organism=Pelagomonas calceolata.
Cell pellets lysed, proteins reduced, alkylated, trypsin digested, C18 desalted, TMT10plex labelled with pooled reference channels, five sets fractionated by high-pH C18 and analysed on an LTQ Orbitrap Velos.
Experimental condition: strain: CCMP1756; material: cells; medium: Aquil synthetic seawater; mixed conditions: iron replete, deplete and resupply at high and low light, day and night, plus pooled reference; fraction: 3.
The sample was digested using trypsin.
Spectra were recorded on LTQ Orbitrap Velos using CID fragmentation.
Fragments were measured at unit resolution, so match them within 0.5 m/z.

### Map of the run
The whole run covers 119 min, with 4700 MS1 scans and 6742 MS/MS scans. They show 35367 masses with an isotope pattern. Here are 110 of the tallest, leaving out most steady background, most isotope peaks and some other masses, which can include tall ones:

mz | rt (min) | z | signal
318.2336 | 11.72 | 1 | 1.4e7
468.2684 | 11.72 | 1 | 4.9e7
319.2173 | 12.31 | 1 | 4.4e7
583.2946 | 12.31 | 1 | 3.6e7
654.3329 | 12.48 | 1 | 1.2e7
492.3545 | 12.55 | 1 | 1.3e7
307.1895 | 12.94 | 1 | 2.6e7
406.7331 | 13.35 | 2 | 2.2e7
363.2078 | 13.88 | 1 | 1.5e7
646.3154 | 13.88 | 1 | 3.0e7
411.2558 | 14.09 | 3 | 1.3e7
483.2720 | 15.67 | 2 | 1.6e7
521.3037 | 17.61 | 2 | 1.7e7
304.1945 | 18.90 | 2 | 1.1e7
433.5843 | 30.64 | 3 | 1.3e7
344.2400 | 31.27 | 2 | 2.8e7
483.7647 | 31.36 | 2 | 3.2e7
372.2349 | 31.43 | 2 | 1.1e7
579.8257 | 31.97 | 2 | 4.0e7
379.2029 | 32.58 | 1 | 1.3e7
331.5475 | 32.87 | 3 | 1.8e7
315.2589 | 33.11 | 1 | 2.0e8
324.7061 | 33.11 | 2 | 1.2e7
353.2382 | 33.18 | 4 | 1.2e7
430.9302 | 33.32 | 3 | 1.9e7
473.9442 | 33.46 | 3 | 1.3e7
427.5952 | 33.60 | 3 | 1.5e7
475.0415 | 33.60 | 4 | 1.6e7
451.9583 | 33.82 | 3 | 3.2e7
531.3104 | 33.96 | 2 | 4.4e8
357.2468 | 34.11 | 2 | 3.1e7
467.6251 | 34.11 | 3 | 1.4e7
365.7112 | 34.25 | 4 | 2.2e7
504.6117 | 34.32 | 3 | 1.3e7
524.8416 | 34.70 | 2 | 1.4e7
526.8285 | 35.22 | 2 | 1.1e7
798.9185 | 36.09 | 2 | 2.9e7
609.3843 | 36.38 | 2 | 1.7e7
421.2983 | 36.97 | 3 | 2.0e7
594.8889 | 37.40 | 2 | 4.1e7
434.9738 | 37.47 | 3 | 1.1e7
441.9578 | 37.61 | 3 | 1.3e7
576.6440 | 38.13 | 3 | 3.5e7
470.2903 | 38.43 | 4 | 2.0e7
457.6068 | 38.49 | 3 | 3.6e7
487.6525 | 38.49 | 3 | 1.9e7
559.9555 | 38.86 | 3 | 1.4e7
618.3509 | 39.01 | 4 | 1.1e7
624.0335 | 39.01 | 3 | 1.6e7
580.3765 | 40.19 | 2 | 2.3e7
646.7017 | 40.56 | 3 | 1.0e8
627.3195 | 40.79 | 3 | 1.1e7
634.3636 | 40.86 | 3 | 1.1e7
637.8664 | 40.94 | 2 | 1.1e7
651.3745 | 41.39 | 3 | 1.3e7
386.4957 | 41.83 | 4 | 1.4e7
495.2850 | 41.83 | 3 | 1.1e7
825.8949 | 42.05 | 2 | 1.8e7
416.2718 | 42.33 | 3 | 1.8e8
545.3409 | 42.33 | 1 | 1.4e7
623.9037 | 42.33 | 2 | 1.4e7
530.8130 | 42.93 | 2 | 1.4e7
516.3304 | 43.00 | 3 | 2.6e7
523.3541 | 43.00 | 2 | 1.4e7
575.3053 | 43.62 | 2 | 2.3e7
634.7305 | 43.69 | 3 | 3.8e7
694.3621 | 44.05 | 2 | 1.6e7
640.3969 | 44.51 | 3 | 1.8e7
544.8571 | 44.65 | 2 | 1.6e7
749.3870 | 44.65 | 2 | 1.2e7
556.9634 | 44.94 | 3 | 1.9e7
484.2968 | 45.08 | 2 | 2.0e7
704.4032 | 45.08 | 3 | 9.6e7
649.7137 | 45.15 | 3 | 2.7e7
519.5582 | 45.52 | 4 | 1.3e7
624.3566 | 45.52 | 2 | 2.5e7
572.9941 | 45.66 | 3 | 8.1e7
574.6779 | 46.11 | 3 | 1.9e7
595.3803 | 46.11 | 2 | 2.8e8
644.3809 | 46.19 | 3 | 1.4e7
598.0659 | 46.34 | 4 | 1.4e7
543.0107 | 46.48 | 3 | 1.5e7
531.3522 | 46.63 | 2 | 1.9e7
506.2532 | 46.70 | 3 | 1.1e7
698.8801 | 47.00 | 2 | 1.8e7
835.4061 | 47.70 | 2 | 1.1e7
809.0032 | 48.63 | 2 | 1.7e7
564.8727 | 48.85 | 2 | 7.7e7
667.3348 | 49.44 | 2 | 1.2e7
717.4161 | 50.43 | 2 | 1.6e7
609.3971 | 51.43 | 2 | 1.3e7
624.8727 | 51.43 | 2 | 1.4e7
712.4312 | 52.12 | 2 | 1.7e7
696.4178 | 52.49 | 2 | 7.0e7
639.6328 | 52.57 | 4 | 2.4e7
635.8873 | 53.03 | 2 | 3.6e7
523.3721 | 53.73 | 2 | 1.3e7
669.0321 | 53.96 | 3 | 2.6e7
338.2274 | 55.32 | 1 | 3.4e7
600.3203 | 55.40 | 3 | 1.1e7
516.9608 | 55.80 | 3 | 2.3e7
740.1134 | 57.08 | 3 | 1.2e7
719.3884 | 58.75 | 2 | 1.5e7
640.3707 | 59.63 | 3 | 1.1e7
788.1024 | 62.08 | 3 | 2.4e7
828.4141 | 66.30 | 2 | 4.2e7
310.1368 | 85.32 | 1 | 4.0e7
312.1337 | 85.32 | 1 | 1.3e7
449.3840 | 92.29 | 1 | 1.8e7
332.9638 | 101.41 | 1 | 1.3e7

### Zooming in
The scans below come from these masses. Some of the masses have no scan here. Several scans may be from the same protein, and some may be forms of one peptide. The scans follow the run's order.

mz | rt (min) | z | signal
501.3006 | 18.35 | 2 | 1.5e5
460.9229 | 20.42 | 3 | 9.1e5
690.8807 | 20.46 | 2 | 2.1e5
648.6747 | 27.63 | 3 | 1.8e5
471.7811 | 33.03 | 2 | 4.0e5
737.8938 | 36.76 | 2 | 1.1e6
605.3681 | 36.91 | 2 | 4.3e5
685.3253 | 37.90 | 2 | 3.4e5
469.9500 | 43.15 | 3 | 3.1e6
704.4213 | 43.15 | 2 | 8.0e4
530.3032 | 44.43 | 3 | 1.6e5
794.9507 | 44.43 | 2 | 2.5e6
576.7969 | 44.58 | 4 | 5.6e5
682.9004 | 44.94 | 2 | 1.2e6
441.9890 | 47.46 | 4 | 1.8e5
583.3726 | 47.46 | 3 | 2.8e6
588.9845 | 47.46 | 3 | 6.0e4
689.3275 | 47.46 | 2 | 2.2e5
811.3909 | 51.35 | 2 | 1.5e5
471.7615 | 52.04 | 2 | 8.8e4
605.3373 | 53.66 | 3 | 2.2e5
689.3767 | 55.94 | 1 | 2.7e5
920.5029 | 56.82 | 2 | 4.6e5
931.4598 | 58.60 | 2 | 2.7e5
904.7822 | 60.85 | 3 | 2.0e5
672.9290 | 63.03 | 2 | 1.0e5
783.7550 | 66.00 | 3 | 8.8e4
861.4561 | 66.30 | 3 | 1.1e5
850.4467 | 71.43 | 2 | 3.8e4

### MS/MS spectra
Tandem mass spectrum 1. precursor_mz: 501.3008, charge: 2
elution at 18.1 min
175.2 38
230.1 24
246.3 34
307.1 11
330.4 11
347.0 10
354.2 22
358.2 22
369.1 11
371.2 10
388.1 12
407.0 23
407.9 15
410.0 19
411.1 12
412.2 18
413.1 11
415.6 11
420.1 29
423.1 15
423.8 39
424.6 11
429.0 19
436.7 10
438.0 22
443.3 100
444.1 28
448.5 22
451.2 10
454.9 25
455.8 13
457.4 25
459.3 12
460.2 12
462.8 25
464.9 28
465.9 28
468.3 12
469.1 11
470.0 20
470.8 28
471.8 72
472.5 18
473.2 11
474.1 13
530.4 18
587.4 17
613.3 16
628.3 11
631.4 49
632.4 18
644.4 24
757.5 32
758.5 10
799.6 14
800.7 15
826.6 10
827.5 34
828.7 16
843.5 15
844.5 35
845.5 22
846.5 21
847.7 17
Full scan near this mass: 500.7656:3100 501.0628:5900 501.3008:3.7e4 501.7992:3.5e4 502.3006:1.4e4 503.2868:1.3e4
Ion assignments:
  631.4 b4
  175.2 y1
  827.5 b6
  644.4 y6
  358.2 b1
  632.4 b4 M+1
  530.4 b3
  613.3 b4-H2O
  828.7 b6 M+1
  459.3 b2
  371.2 y3
Top candidate: [TMT6plex]-QTATPVR 95%

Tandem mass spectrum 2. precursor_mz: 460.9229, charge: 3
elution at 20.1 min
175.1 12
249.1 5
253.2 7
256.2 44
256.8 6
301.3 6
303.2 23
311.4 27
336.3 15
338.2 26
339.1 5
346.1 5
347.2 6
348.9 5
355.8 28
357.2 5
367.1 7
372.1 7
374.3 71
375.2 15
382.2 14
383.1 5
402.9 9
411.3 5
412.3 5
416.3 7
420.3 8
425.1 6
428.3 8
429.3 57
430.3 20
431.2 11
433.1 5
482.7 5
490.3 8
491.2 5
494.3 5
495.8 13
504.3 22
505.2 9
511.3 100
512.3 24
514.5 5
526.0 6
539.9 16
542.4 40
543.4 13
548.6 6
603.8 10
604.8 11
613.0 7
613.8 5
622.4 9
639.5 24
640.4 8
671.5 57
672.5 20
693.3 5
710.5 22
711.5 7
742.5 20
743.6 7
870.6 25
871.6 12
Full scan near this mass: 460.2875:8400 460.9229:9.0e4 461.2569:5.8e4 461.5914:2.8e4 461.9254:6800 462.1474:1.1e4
Ion assignments:
  511.3 y4
  374.3 y3
  429.3 b2
  671.5 b4
  256.2 y4 2+
  542.4 b3
  355.8 y6 2+
  870.6 b6
  512.3 y4 M+1
  639.5 y5
  303.2 y2
  710.5 y6
  504.3 b7 2+
  672.5 b4 M+1
  742.5 b5
  430.3 b2 M+1
  539.9 b8 2+
  336.3 b4 2+
  375.2 y3 M+1
  543.4 b3 M+1
  175.1 y1
  871.6 b6 M+1
  603.8 b9 2+
  622.4 y5-NH3
  640.4 y5 M+1
  420.3 y7 2+
  711.5 y6 M+1
  743.6 b5 M+1
  301.3 b1
  514.5 a3
Top candidate: [TMT6plex]-AQLEAQHAQR 99%

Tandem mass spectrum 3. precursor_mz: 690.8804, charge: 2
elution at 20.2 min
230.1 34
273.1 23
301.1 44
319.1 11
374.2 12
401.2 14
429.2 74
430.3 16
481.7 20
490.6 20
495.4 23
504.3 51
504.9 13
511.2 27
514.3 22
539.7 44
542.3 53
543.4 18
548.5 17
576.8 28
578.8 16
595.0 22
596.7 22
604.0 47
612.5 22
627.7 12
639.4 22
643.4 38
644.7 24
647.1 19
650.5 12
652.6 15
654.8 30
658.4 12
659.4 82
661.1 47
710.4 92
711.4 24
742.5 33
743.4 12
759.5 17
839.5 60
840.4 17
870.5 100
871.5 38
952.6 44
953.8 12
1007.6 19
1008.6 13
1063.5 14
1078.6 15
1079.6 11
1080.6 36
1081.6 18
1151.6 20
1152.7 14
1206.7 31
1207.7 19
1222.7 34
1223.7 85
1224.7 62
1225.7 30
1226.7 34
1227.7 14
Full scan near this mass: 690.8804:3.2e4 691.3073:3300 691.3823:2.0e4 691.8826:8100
The same neutral mass as scan 2, in a different charge state and at about the same time. Shared peaks include scan 2's b5, b6, b7 2+, b9 2+, y3, y4, y5 and y6.
Ion assignments:
  870.5 b6
  710.4 y6
  429.2 b2
  839.5 y7
  542.3 b3
  504.3 b7 2+
  604.0 b9 2+
  301.1 b1
  952.6 y8
  643.4 a4
  871.5 b6 M+1
  1080.6 y9
  742.5 b5
  1206.7 b9
  511.2 y4
  711.4 y6 M+1
  514.3 a3
  639.4 y5
  1207.7 b9 M+1
  1007.6 b7
  543.4 b3 M+1
  1081.6 y9 M+1
  840.4 y7 M+1
  430.3 b2 M+1
  1078.6 b8
  1063.5 y9-NH3
  401.2 a2
  1008.6 b7 M+1
  743.4 b5 M+1
  374.2 y3
  953.8 y8 M+1
  1079.6 b8 M+1
Top candidate: [TMT6plex]-AQLEAQHAQR 99%

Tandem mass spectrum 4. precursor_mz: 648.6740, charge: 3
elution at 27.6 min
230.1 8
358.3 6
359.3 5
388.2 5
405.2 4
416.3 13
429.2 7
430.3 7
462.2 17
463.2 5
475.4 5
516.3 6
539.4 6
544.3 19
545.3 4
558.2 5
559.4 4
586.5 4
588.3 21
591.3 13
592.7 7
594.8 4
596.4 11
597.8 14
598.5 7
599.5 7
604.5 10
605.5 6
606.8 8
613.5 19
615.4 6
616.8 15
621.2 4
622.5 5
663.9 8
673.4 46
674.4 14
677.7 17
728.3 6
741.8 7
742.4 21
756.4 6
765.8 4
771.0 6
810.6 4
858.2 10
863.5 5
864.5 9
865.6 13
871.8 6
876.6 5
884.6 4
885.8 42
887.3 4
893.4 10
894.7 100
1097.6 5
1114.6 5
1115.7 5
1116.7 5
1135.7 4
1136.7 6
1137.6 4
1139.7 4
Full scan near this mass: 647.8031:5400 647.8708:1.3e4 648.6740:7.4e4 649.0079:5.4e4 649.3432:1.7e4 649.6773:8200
Ion assignments:
  673.4 b4
  885.8 b12 2+
  588.3 y8 2+
  544.3 b3
  677.7 b8 2+
  462.2 y4
  674.4 b4 M+1
  416.3 b2
  591.3 y5
  516.3 a3
  539.4 y7 2+
  463.2 y4 M+1
  405.2 y3
  545.3 b3 M+1
Top candidate: [TMT6plex]-GEQEPPK[TMT6plex]EEGTER 98%

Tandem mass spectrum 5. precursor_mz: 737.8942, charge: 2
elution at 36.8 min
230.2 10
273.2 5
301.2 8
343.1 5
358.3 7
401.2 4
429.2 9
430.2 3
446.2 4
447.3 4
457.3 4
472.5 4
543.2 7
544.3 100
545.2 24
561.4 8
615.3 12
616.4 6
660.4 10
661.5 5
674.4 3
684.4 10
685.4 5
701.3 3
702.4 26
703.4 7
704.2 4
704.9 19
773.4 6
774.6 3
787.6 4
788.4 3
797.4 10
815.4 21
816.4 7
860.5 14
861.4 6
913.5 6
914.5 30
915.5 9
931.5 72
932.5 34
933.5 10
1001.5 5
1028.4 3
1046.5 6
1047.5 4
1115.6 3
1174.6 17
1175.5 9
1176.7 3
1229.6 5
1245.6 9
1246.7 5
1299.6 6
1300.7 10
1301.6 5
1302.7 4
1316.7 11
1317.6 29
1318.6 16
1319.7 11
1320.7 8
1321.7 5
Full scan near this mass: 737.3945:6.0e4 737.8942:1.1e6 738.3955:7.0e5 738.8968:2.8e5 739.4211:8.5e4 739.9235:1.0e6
Ion assignments:
  544.3 b4
  931.5 y9
  932.5 y9 M+1
  914.5 b8
  702.4 b6
  545.2 b4 M+1
  815.4 b7
  1174.6 y12
  860.5 y8
  615.3 b5
  797.4 b7-H2O
  1300.7 b12
  660.4 y6
  684.4 b6-H2O
  429.2 b3
  1175.5 y12 M+1
  915.5 b8 M+1
  561.4 y5
  301.2 b1
  358.3 b2
  816.4 b7 M+1
  543.2 y5-H2O
  703.4 b6 M+1
  861.4 y8 M+1
  1046.5 y10
  773.4 y7
  913.5 y9-H2O
  616.4 b5 M+1
  273.2 a1
  1229.6 b11
  1301.6 b12 M+1
  661.5 y6 M+1
  343.1 y3-NH3
  1001.5 b9
  401.2 a3
  1047.5 y10 M+1
  1028.4 y10-H2O
  674.4 a6
  774.6 y7 M+1
  430.2 b3 M+1
  1115.6 b10
Top candidate: [TMT6plex]-AGADASIVSNNAR 99%

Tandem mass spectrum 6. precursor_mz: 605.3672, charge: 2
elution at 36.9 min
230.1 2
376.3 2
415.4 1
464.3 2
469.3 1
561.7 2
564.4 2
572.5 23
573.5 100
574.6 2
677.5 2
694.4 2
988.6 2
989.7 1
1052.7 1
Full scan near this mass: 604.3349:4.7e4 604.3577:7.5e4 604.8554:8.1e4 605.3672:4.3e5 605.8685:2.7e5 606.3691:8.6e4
Ion assignments:
  564.4 y3
  376.3 y1
Top candidate: [TMT6plex]-GM[Oxidation]VISTK[TMT6plex] 90%

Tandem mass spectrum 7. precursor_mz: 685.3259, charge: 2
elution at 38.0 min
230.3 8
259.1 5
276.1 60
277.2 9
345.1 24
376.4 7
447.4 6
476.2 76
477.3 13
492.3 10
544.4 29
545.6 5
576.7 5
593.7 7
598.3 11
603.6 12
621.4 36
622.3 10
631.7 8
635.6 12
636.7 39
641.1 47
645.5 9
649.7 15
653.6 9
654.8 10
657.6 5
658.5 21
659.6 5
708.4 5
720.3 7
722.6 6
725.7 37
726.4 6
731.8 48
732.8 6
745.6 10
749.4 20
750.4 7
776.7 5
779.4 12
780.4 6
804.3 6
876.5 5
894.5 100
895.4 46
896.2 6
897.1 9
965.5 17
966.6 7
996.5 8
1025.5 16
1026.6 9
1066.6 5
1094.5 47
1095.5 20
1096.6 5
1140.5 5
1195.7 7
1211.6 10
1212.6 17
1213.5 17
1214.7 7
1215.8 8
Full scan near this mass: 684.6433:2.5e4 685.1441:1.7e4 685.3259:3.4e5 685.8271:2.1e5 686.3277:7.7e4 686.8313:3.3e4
Ion assignments:
  894.5 b6
  476.2 y4
  276.1 y2
  1094.5 b8
  895.4 b6 M+1
  621.4 b3
  345.1 b1
  749.4 y7
  1095.5 b8 M+1
  965.5 b7
  1025.5 y9
  477.3 y4 M+1
  779.4 b5
  622.3 b3 M+1
  492.3 b2
  1026.6 y9 M+1
  966.6 b7 M+1
  750.4 y7 M+1
  780.4 b5 M+1
  708.4 b4
  259.1 y2-NH3
  876.5 b6-H2O
  1066.6 a8
Top candidate: [TMT6plex]-DFESADAETR 99%

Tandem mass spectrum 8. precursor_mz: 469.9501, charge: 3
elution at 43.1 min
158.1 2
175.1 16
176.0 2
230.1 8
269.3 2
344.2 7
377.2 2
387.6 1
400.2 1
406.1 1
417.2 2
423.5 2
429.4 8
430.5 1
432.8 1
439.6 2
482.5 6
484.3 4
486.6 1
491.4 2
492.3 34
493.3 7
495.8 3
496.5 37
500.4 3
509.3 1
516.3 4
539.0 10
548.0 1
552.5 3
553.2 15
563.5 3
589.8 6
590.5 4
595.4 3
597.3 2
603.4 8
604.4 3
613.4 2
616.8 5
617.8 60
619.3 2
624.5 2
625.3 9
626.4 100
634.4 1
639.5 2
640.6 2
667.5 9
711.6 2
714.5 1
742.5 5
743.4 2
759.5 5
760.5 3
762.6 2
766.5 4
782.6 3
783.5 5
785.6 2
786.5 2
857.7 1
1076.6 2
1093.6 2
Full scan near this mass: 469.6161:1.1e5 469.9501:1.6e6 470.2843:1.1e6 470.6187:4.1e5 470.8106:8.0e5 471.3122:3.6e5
Ion assignments:
  617.8 b7 2+
  496.5 b5 2+
  492.3 b2
  175.1 y1
  553.2 b6 2+
  493.3 b2 M+1
  516.3 y7 2+
  377.2 b1
  158.1 y1-NH3
Top candidate: [TMT6plex]-FDAAK[TMT6plex]IER 95%

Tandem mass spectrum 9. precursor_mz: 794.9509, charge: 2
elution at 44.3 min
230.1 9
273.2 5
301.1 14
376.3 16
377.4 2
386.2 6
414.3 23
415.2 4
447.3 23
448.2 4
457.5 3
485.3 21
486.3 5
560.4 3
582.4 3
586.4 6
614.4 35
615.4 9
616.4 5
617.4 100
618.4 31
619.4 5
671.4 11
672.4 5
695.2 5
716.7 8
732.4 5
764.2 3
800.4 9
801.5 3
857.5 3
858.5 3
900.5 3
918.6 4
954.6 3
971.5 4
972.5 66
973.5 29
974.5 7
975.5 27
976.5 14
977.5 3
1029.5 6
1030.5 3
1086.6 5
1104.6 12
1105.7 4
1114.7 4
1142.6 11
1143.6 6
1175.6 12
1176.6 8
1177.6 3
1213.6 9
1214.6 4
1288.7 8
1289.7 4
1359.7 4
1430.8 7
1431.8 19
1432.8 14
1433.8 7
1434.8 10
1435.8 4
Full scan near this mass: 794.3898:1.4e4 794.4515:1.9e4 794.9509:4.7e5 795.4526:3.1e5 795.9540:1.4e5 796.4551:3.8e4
Ion assignments:
  617.4 y4
  972.5 b8
  614.4 b4
  618.4 y4 M+1
  973.5 b8 M+1
  975.5 y8
  414.3 b2
  447.3 y2
  485.3 b3
  376.3 y1
  301.1 b1
  976.5 y8 M+1
  1175.6 y10
  1104.6 y9
  1142.6 b10
  671.4 b5
  800.4 b6
  1213.6 b11
  615.4 b4 M+1
  1176.6 y10 M+1
  1288.7 y11
  586.4 a4
  1029.5 b9
  1143.6 b10 M+1
  273.2 a1
  732.4 y5
  1086.6 y9-H2O
  486.3 b3 M+1
  672.4 b5 M+1
  1105.7 y9 M+1
  1289.7 y11 M+1
  415.2 b2 M+1
  918.6 y7
  448.2 y2 M+1
  1214.6 b11 M+1
  857.5 b7
  954.6 b8-H2O
  801.5 b6 M+1
  457.5 a3
  1030.5 b9 M+1
  900.5 y7-H2O
  560.4 y3
  377.4 y1 M+1
Top candidate: [TMT6plex]-ALAEGEGDGIAK[TMT6plex] 99%

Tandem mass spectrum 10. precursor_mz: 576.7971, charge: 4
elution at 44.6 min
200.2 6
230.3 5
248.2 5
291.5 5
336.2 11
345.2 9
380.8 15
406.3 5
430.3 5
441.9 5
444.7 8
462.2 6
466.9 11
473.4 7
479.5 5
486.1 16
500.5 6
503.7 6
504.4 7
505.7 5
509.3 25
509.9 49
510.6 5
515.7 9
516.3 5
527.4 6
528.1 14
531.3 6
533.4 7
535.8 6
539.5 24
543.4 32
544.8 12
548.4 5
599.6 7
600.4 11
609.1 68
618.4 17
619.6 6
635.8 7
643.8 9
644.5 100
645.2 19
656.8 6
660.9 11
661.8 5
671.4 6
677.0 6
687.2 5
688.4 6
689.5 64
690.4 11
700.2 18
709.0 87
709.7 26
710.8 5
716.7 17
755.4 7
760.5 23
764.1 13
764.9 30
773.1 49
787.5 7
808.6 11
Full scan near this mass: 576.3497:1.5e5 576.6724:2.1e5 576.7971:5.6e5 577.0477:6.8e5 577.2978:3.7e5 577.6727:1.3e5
Ion assignments:
  644.5 y9 2+
  709.0 y10 2+
  609.1 y8 2+
  689.5 b5
  773.1 y11 2+
  543.4 y7 2+
  509.3 b8 2+
  539.5 y12 3+
  760.5 b6
  618.4 b4
  486.1 y6 2+
  764.1 y11-H2O 2+
  544.8 b9 2+
  690.4 b5 M+1
  808.6 y12 2+
  531.3 b3
  430.3 b2
Top candidate: [TMT6plex]-EATSAAQEAMDEAK[TMT6plex]HTR 99%

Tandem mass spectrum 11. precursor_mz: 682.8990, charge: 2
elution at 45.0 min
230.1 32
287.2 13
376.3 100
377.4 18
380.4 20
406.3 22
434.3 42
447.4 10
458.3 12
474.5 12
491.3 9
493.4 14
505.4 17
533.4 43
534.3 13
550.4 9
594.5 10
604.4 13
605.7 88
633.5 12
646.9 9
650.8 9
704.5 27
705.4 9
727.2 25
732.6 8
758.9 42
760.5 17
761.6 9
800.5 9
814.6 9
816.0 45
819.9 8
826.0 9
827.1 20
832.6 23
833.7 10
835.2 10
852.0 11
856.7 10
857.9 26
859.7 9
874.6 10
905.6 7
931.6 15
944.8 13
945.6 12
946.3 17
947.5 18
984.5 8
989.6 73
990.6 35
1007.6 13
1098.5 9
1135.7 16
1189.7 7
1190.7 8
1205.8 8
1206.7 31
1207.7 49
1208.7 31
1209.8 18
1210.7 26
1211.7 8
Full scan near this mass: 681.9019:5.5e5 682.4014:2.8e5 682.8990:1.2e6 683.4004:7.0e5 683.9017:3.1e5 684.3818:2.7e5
Ion assignments:
  376.3 y1
  989.6 b7
  533.4 b3
  434.3 b2
  990.6 b7 M+1
  704.5 y4
  832.6 y5
  406.3 a2
  377.4 y1 M+1
  760.5 b5
  505.4 a3
  931.6 y6
  287.2 b1
  534.3 b3 M+1
  633.5 a4
  874.6 b6
  833.7 y5 M+1
  761.6 b5 M+1
  491.3 y2
  705.4 y4 M+1
  814.6 y5-H2O
  732.6 a5
Top candidate: [TMT6plex]-GFVQVNDK[TMT6plex] 99%

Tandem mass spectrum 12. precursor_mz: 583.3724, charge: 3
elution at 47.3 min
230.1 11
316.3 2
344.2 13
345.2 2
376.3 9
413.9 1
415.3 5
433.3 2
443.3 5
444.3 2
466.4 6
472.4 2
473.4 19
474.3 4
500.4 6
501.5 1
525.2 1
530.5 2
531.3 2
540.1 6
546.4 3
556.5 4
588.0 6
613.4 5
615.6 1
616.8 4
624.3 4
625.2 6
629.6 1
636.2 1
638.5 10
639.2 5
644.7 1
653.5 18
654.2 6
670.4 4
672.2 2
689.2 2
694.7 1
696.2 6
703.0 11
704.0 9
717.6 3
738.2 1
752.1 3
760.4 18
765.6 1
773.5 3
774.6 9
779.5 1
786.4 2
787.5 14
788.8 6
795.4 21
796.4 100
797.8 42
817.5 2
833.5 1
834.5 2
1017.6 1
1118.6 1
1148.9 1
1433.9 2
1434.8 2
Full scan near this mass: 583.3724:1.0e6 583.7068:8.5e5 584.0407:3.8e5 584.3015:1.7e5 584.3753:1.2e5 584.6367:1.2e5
Ion assignments:
  473.4 y2
  653.5 y8 2+
  344.2 b1
  703.0 y9 2+
  638.5 b8 2+
  376.3 y1
  540.1 y5 2+
  588.0 b7 2+
  625.2 y7 2+
  500.4 b3
  466.4 y4 2+
  443.3 b2
  613.4 b4
  415.3 a2
  474.3 y2 M+1
  670.4 b5
  556.5 y3-H2O
  817.5 b6
  316.3 a1
  472.4 a3
  444.3 b2 M+1
  501.5 b3 M+1
Top candidate: [TMT6plex]-NVGLGFK[TMT6plex]TPK[TMT6plex] 99%

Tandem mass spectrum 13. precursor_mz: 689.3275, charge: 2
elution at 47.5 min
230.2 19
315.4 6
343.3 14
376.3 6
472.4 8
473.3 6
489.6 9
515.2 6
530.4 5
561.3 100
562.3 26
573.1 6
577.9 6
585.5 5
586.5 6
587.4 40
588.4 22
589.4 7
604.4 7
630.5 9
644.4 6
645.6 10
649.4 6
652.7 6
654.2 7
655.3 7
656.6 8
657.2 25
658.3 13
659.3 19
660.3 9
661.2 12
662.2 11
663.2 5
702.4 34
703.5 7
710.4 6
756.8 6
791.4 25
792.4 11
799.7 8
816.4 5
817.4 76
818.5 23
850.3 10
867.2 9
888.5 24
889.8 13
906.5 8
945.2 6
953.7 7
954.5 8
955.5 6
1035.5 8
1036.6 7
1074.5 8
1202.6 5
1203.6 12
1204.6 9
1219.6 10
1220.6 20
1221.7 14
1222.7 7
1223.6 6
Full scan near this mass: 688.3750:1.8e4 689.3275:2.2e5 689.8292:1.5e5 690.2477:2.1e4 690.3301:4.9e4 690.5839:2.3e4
Ion assignments:
  561.3 y4
  817.4 b5
  587.4 b3
  702.4 b4
  562.3 y4 M+1
  791.4 y6
  888.5 b6
  818.5 b5 M+1
  659.3 y5-NH3
  343.3 b1
  1203.6 b8
  792.4 y6 M+1
  1204.6 b8 M+1
  660.3 y5-NH3 M+1
  472.4 b2
  1035.5 y8
  906.5 y7
  1074.5 b7
  703.5 b4 M+1
  315.4 a1
Top candidate: [TMT6plex]-IEDDDAWER 99%

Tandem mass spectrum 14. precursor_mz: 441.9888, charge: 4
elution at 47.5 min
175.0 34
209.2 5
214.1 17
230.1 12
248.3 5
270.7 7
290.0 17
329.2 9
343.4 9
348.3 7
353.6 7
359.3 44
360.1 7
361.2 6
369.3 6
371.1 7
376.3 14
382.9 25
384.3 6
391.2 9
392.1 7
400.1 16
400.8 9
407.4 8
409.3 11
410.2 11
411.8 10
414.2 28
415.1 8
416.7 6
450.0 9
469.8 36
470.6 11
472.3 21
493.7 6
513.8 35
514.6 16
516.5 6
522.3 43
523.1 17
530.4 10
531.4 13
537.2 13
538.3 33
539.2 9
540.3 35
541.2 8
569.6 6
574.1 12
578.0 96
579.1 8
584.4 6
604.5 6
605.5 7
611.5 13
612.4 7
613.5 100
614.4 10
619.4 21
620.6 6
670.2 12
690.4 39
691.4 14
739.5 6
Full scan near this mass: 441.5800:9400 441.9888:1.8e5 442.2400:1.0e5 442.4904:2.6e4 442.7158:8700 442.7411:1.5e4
Ion assignments:
  613.5 b9 2+
  578.0 b8 2+
  359.3 b1
  690.4 b4
  469.8 y8 2+ or y12 3+
  540.3 y4
  513.8 b7 2+
  175.0 y1
  538.3 y9 2+
  414.2 b5 2+
  472.3 b2
  619.4 b3
  290.0 y2 or y7 3+
  214.1 y3 2+
  691.4 b4 M+1
  611.5 y5
  574.1 y10 2+
  670.2 b10 2+
  409.3 y3-H2O
  450.0 b6 2+
  541.2 y4 M+1
  612.4 y5 M+1
  270.7 y4 2+
  739.5 y6
  620.6 b3 M+1
Top candidate: [TMT6plex]-ELFAHAQQALHDR 99%

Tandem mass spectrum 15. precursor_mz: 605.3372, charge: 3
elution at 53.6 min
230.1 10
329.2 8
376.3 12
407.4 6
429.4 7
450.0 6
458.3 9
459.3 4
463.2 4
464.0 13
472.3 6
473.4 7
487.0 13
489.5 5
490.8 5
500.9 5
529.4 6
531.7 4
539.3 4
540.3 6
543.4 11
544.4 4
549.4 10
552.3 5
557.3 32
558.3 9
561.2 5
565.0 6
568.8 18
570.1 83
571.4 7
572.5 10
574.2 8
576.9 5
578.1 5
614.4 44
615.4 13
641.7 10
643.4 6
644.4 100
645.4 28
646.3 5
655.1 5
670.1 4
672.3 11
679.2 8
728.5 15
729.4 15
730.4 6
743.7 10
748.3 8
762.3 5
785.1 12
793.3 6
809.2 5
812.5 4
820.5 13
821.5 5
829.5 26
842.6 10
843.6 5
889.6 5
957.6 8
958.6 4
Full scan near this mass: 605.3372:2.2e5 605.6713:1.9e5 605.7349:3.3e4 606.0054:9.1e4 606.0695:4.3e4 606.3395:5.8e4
Ion assignments:
  644.4 b4
  614.4 y6
  557.3 y10 2+
  645.4 b4 M+1
  729.4 y7
  728.5 b12 2+
  487.0 b7 2+
  615.4 y6 M+1
  820.5 b14 2+
  785.1 b13 2+
  543.4 y5
  672.3 b11 2+
  842.6 y8
  743.7 y14 2+
  458.3 b2
  329.2 b1
  679.2 y13 2+
  957.6 y9
  529.4 b3
  643.4 y12 2+
  472.3 y4
  730.4 y7 M+1
  843.6 y8 M+1
  958.6 y9 M+1
  544.4 y5 M+1
Top candidate: [TMT6plex]-VEADGRDLDAALLAR 99%

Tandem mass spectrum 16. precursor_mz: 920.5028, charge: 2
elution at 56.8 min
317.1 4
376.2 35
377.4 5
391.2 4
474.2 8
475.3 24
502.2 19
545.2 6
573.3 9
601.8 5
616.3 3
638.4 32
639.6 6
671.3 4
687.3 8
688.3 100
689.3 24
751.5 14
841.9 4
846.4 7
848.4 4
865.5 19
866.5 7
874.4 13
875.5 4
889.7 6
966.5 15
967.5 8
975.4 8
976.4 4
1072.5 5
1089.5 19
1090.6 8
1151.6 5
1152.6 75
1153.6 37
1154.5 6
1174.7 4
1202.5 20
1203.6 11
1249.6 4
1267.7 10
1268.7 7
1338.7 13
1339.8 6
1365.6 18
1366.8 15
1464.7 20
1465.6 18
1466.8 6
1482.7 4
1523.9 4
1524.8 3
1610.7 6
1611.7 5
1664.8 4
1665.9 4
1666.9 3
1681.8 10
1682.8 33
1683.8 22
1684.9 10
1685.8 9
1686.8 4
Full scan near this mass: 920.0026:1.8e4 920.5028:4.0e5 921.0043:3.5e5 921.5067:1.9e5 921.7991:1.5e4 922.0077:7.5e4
Ion assignments:
  688.3 b5
  1152.6 y7
  1153.6 y7 M+1
  376.2 y1
  638.4 y3
  689.3 b5 M+1
  475.3 y2
  1202.5 b9
  1464.7 b11
  865.5 y5
  1089.5 b8
  502.2 b3
  1365.6 b10
  1465.6 b11 M+1
  966.5 y6
  1366.8 b10 M+1
  751.5 y4
  874.4 b6
  1338.7 y9
  1203.6 b9 M+1
  1267.7 y8
  573.3 b4
  975.4 b7
  474.2 a3
  1090.6 b8 M+1
  967.5 y6 M+1
  1268.7 y8 M+1
  866.5 y5 M+1
  846.4 a6
  545.2 a4
  1339.8 y9 M+1
  377.4 y1 M+1
  1072.5 b8-NH3
  976.4 b7 M+1
  317.1 b1
  1523.9 y11
  1249.6 y8-H2O
  875.5 b6 M+1
  671.3 b5-NH3
  848.4 y5-NH3
  1524.8 y11 M+1
Top candidate: [TMT6plex]-SGQADWTNLYVK[TMT6plex] 99%

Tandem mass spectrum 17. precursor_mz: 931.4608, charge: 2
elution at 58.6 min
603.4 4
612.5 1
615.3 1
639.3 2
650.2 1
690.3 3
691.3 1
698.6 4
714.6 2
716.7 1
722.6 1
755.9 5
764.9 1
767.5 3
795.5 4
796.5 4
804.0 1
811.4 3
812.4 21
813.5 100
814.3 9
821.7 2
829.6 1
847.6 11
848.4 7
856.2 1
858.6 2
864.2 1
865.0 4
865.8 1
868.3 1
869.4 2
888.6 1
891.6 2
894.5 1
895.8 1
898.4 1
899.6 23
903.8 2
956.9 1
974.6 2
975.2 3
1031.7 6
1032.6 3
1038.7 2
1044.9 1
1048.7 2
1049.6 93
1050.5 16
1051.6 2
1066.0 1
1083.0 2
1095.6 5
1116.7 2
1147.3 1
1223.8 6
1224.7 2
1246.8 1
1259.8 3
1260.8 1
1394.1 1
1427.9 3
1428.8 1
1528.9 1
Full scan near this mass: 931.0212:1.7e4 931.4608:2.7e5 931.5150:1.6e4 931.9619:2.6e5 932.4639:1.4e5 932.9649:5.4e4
Ion assignments:
  813.5 b6
  1049.6 y10
  1050.5 y10 M+1
  814.3 b6 M+1
  1031.7 y10-H2O
  1223.8 b10
  1095.6 b9
  796.5 b6-NH3
  603.4 b4
  795.5 b6-H2O
  1427.9 b12
  1259.8 y12
  767.5 y7
  639.3 y6
  1224.7 b10 M+1
  1428.8 b12 M+1
  1260.8 y12 M+1
Top candidate: [TMT6plex]-GDNSPIPGQQGFTLSD 90%

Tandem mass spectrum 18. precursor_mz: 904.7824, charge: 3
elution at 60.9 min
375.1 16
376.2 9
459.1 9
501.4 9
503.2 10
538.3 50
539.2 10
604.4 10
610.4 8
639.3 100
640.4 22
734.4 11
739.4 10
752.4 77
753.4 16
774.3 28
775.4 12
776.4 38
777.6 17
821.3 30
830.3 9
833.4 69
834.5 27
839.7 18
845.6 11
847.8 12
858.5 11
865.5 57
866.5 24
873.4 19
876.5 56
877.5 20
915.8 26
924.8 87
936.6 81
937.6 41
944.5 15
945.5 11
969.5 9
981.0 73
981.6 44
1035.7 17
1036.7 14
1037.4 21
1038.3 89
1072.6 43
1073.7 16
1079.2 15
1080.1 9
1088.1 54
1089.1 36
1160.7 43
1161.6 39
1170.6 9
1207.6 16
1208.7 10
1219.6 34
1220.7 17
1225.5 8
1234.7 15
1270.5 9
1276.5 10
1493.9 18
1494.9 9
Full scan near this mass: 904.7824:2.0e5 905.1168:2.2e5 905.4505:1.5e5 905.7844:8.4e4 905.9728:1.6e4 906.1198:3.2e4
Ion assignments:
  639.3 y5
  924.8 b18 2+
  936.6 y8
  752.4 y6
  981.0 b19 2+
  833.4 b7
  865.5 y7
  876.5 a8
  1088.1 b21 2+
  538.3 y4
  1160.7 b22-H2O 2+
  1072.6 b10
  937.6 y8 M+1
  776.4 b6
  1219.6 b11
  821.3 y15 2+
  834.5 b7 M+1
  866.5 y7 M+1
  640.4 y5 M+1
  1037.4 b20 2+
  839.7 b16 2+
  1220.7 b11 M+1
  1035.7 y9
  777.6 b6 M+1
  1207.6 y11
  1073.7 b10 M+1
  375.1 y3
  1079.2 b21-H2O 2+
  1036.7 y9 M+1
  734.4 y6-H2O
  604.4 b4
  503.2 b3
  1208.7 y11 M+1
  539.2 y4 M+1
  501.4 b9 2+
Top candidate: [TMT6plex]-TATTGDGAPAFGNDGDVALLTYEAR 99%

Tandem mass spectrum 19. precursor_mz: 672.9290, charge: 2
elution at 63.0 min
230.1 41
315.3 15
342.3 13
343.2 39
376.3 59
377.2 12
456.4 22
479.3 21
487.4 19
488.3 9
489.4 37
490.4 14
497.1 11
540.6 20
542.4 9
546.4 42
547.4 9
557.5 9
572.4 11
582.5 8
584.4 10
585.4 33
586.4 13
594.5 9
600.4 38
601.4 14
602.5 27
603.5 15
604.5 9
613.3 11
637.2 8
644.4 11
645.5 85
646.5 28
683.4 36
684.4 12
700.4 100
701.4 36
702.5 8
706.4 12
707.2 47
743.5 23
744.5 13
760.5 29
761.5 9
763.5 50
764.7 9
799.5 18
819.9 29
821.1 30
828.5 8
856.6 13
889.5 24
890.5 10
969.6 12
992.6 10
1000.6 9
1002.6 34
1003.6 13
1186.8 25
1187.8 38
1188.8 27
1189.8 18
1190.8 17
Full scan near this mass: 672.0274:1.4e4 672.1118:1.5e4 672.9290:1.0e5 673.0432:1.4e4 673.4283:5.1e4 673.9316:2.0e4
Ion assignments:
  700.4 b4
  645.5 y4
  376.3 y1
  546.4 y3
  343.2 b1
  489.4 y2
  701.4 b4 M+1
  1002.6 y7
  585.4 b3
  760.5 y5
  646.5 y4 M+1
  889.5 y6
  743.5 y5-NH3
  456.4 b2
  799.5 b5
  315.3 a1
  490.4 y2 M+1
  856.6 b6
  1003.6 y7 M+1
  744.5 y5-NH3 M+1
  586.4 b3 M+1
  377.2 y1 M+1
  969.6 b7
  890.5 y6 M+1
  761.5 y5 M+1
  547.4 y3 M+1
  557.5 a3
  828.5 a6
Top candidate: [TMT6plex]-LLEDVGLK[TMT6plex] 99%

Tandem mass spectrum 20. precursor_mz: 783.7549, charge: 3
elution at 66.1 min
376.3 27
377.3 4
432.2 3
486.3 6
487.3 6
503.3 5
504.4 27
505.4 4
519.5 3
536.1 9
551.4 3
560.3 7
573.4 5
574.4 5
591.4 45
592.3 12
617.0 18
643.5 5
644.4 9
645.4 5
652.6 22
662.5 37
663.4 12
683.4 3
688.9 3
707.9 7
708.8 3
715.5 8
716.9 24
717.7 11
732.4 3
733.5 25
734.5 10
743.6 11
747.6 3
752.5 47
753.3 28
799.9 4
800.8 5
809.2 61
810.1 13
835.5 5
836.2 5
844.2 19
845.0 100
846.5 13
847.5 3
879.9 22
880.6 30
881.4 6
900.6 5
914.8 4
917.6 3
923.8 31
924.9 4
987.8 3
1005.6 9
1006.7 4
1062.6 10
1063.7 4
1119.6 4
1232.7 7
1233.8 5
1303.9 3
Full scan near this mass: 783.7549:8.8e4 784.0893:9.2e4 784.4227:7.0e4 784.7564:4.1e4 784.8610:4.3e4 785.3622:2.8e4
Ion assignments:
  809.2 b16 2+
  752.5 b15 2+
  591.4 y3
  662.5 y4
  923.8 b19 2+
  504.4 y2
  376.3 y1
  733.5 y5
  716.9 b14 2+
  879.9 b18 2+
  652.6 b13 2+
  844.2 y16 2+
  617.0 b12 2+
  846.5 y6
  592.3 y3 M+1
  743.6 b15-H2O 2+
  1062.6 b10
  734.5 y5 M+1
  1005.6 b9
  644.4 y11 2+ or y4-H2O
  715.5 y5-H2O
  560.3 b11 2+
  707.9 b14-H2O 2+
  1232.7 b12
  574.4 y3-NH3
  573.4 y3-H2O
  643.5 b13-H2O 2+
  900.6 y7-NH3
  1233.8 b12 M+1
  377.3 y1 M+1
  1006.7 b9 M+1
  799.9 b16-H2O 2+
  505.4 y2 M+1
  1119.6 b11
  1063.7 b10 M+1
  432.2 b2
  917.6 y7
  847.5 y6 M+1
  551.4 b11-H2O 2+
Top candidate: [TMT6plex]-AMSSGDGGIGGLAEAIAASQK[TMT6plex] 99%

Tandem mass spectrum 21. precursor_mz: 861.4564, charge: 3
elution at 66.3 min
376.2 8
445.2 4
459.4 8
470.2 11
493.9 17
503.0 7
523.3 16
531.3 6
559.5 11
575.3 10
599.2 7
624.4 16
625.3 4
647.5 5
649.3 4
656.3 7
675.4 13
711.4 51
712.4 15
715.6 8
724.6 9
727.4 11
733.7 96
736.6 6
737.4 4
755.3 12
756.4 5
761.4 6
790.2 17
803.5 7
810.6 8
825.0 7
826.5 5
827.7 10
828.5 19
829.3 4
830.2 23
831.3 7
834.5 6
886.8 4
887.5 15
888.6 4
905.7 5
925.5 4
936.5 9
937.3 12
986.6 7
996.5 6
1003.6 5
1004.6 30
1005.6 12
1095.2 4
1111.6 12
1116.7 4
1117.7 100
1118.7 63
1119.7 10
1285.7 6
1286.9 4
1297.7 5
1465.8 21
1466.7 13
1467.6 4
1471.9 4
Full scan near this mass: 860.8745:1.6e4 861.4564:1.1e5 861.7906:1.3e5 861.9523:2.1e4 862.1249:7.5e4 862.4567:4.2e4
Ion assignments:
  1117.7 b9
  733.7 y11 2+
  1118.7 b9 M+1
  711.4 y4
  1004.6 y17 2+ or b8
  1465.8 y11
  790.2 y12 2+
  523.3 y2
  624.4 y3
  712.4 y4 M+1
  1466.7 y11 M+1
  1111.6 y8
  559.5 b9 2+
  727.4 b12-H2O 2+
  575.3 b3
  936.5 b16 2+
  724.6 y11-H2O 2+
  810.6 y5
  376.2 y1
  986.6 b8-H2O
  996.5 y7
  736.6 b12 2+
  1285.7 b11
  761.4 b5
  1297.7 y9
  1286.9 b11 M+1
  625.3 y3 M+1
  649.3 y9 2+
  1471.9 b12
Top candidate: [TMT6plex]-FVVGEGSVIPAWDEGVSTM[Oxidation]K[TMT6plex] 99%

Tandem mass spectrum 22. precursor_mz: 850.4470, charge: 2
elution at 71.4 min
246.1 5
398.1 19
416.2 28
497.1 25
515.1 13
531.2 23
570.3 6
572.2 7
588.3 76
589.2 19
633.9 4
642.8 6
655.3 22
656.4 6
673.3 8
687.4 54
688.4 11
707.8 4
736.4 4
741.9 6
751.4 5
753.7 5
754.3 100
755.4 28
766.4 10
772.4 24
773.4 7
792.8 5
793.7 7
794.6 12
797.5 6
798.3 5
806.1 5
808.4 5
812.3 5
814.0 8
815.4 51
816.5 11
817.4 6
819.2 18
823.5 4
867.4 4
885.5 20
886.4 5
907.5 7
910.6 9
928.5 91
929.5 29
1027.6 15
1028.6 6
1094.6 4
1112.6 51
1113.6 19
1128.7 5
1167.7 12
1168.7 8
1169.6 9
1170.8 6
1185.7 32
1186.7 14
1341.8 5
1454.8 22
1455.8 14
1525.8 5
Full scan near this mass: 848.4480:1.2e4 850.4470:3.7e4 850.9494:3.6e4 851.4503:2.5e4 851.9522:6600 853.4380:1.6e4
Ion assignments: -
Top candidate: none found

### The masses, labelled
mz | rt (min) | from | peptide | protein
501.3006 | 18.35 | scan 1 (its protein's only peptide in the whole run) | [TMT6plex]-QTATPVR | Uncharacterized protein (A0A8J2X3C1) (rests on one peptide)
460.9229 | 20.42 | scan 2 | [TMT6plex]-AQLEAQHAQR | PABP (A0A8J2WZE2)
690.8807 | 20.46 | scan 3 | [TMT6plex]-AQLEAQHAQR | PABP (A0A8J2WZE2)
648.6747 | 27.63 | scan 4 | [TMT6plex]-GEQEPPK[TMT6plex]EEGTER | C3H1-type domain-containing protein (A0A8J2SQ88)
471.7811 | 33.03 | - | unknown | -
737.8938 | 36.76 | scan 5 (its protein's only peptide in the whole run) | [TMT6plex]-AGADASIVSNNAR | Uncharacterized protein (A0A8J2SFI3) (rests on one peptide)
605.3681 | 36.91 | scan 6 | [TMT6plex]-GM[Oxidation]VISTK[TMT6plex] | Small ribosomal subunit protein uS17 N-terminal domain-containing protein (A0A6S8T3U0)
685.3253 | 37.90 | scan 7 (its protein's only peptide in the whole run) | [TMT6plex]-DFESADAETR | Importin N-terminal domain-containing protein (A0A7S3ZKT0) (rests on one peptide)
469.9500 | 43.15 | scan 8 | [TMT6plex]-FDAAK[TMT6plex]IER | PABP (A0A8J2WZE2)
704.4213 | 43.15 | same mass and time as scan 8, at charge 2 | [TMT6plex]-FDAAK[TMT6plex]IER | PABP (A0A8J2WZE2)
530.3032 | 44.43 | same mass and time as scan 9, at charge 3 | [TMT6plex]-ALAEGEGDGIAK[TMT6plex] | Dihydrolipoyl dehydrogenase (A0A7S4E5Q0)
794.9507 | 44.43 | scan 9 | [TMT6plex]-ALAEGEGDGIAK[TMT6plex] | Dihydrolipoyl dehydrogenase (A0A7S4E5Q0)
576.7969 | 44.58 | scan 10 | [TMT6plex]-EATSAAQEAMDEAK[TMT6plex]HTR | PABP (A0A8J2WZE2)
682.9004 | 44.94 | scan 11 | [TMT6plex]-GFVQVNDK[TMT6plex] | Dihydrolipoyl dehydrogenase (A0A7S4E5Q0)
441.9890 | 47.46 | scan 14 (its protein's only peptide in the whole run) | [TMT6plex]-ELFAHAQQALHDR | Uncharacterized protein (A0A7S3ZLZ7) (rests on one peptide)
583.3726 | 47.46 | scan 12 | [TMT6plex]-NVGLGFK[TMT6plex]TPK[TMT6plex] | Small ribosomal subunit protein uS17 N-terminal domain-containing protein (A0A6S8T3U0)
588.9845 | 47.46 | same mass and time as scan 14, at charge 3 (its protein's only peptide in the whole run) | [TMT6plex]-ELFAHAQQALHDR | Uncharacterized protein (A0A7S3ZLZ7) (rests on one peptide)
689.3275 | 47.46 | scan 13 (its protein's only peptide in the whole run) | [TMT6plex]-IEDDDAWER | Protein kinase domain-containing protein (A0A7S4EBM8) (rests on one peptide)
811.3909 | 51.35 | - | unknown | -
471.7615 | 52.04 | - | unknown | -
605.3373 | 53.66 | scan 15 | [TMT6plex]-VEADGRDLDAALLAR | Nuclear pore protein (A0A8J2T2I6)
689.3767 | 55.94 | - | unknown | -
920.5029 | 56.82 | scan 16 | [TMT6plex]-SGQADWTNLYVK[TMT6plex] | PABP (A0A8J2WZE2)
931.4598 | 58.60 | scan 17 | [TMT6plex]-GDNSPIPGQQGFTLSD | peptidylprolyl isomerase (A0A8J2SS86)
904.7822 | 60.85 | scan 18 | [TMT6plex]-TATTGDGAPAFGNDGDVALLTYEAR | peptidylprolyl isomerase (A0A8J2SS86)
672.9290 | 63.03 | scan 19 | [TMT6plex]-LLEDVGLK[TMT6plex] | Nuclear pore protein (A0A8J2T2I6)
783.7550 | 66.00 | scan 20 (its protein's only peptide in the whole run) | [TMT6plex]-AMSSGDGGIGGLAEAIAASQK[TMT6plex] | PH domain-containing protein (A0A8J2SX27) (rests on one peptide)
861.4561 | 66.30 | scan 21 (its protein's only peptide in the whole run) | [TMT6plex]-FVVGEGSVIPAWDEGVSTM[Oxidation]K[TMT6plex] | peptidylprolyl isomerase (A0A8J2T040) (rests on one peptide)
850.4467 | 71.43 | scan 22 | unknown | -

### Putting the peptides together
- Scans 2, 3, 8, 10 and 16: 4 peptides of PABP (PECAL_4P09310, A0A8J2WZE2). These scans cover residues 182-193, 238-254, 349-356 and 447-456 of its 752 residues.
- Scans 6 and 12: 2 peptides of Small ribosomal subunit protein uS17 N-terminal domain-containing protein (PCAL00307_LOCUS7682, A0A6S8T3U0). These scans cover residues 42-51 and 78-84 of its 165 residues.
- Scans 9 and 11: 2 peptides of Dihydrolipoyl dehydrogenase (PCAL00307_LOCUS6399, A0A7S4E5Q0). These scans cover residues 329-336 and 434-445 of its 512 residues.
- Scans 15 and 19: 2 peptides of Nuclear pore protein (PECAL_6P10680, A0A8J2T2I6). These scans cover residues 85-99 and 138-145 of its 901 residues.
- Scans 17 and 18: 2 peptides of peptidylprolyl isomerase (PECAL_3P17630, A0A8J2SS86). These scans cover residues 49-73 and 270-285 of its 285 residues.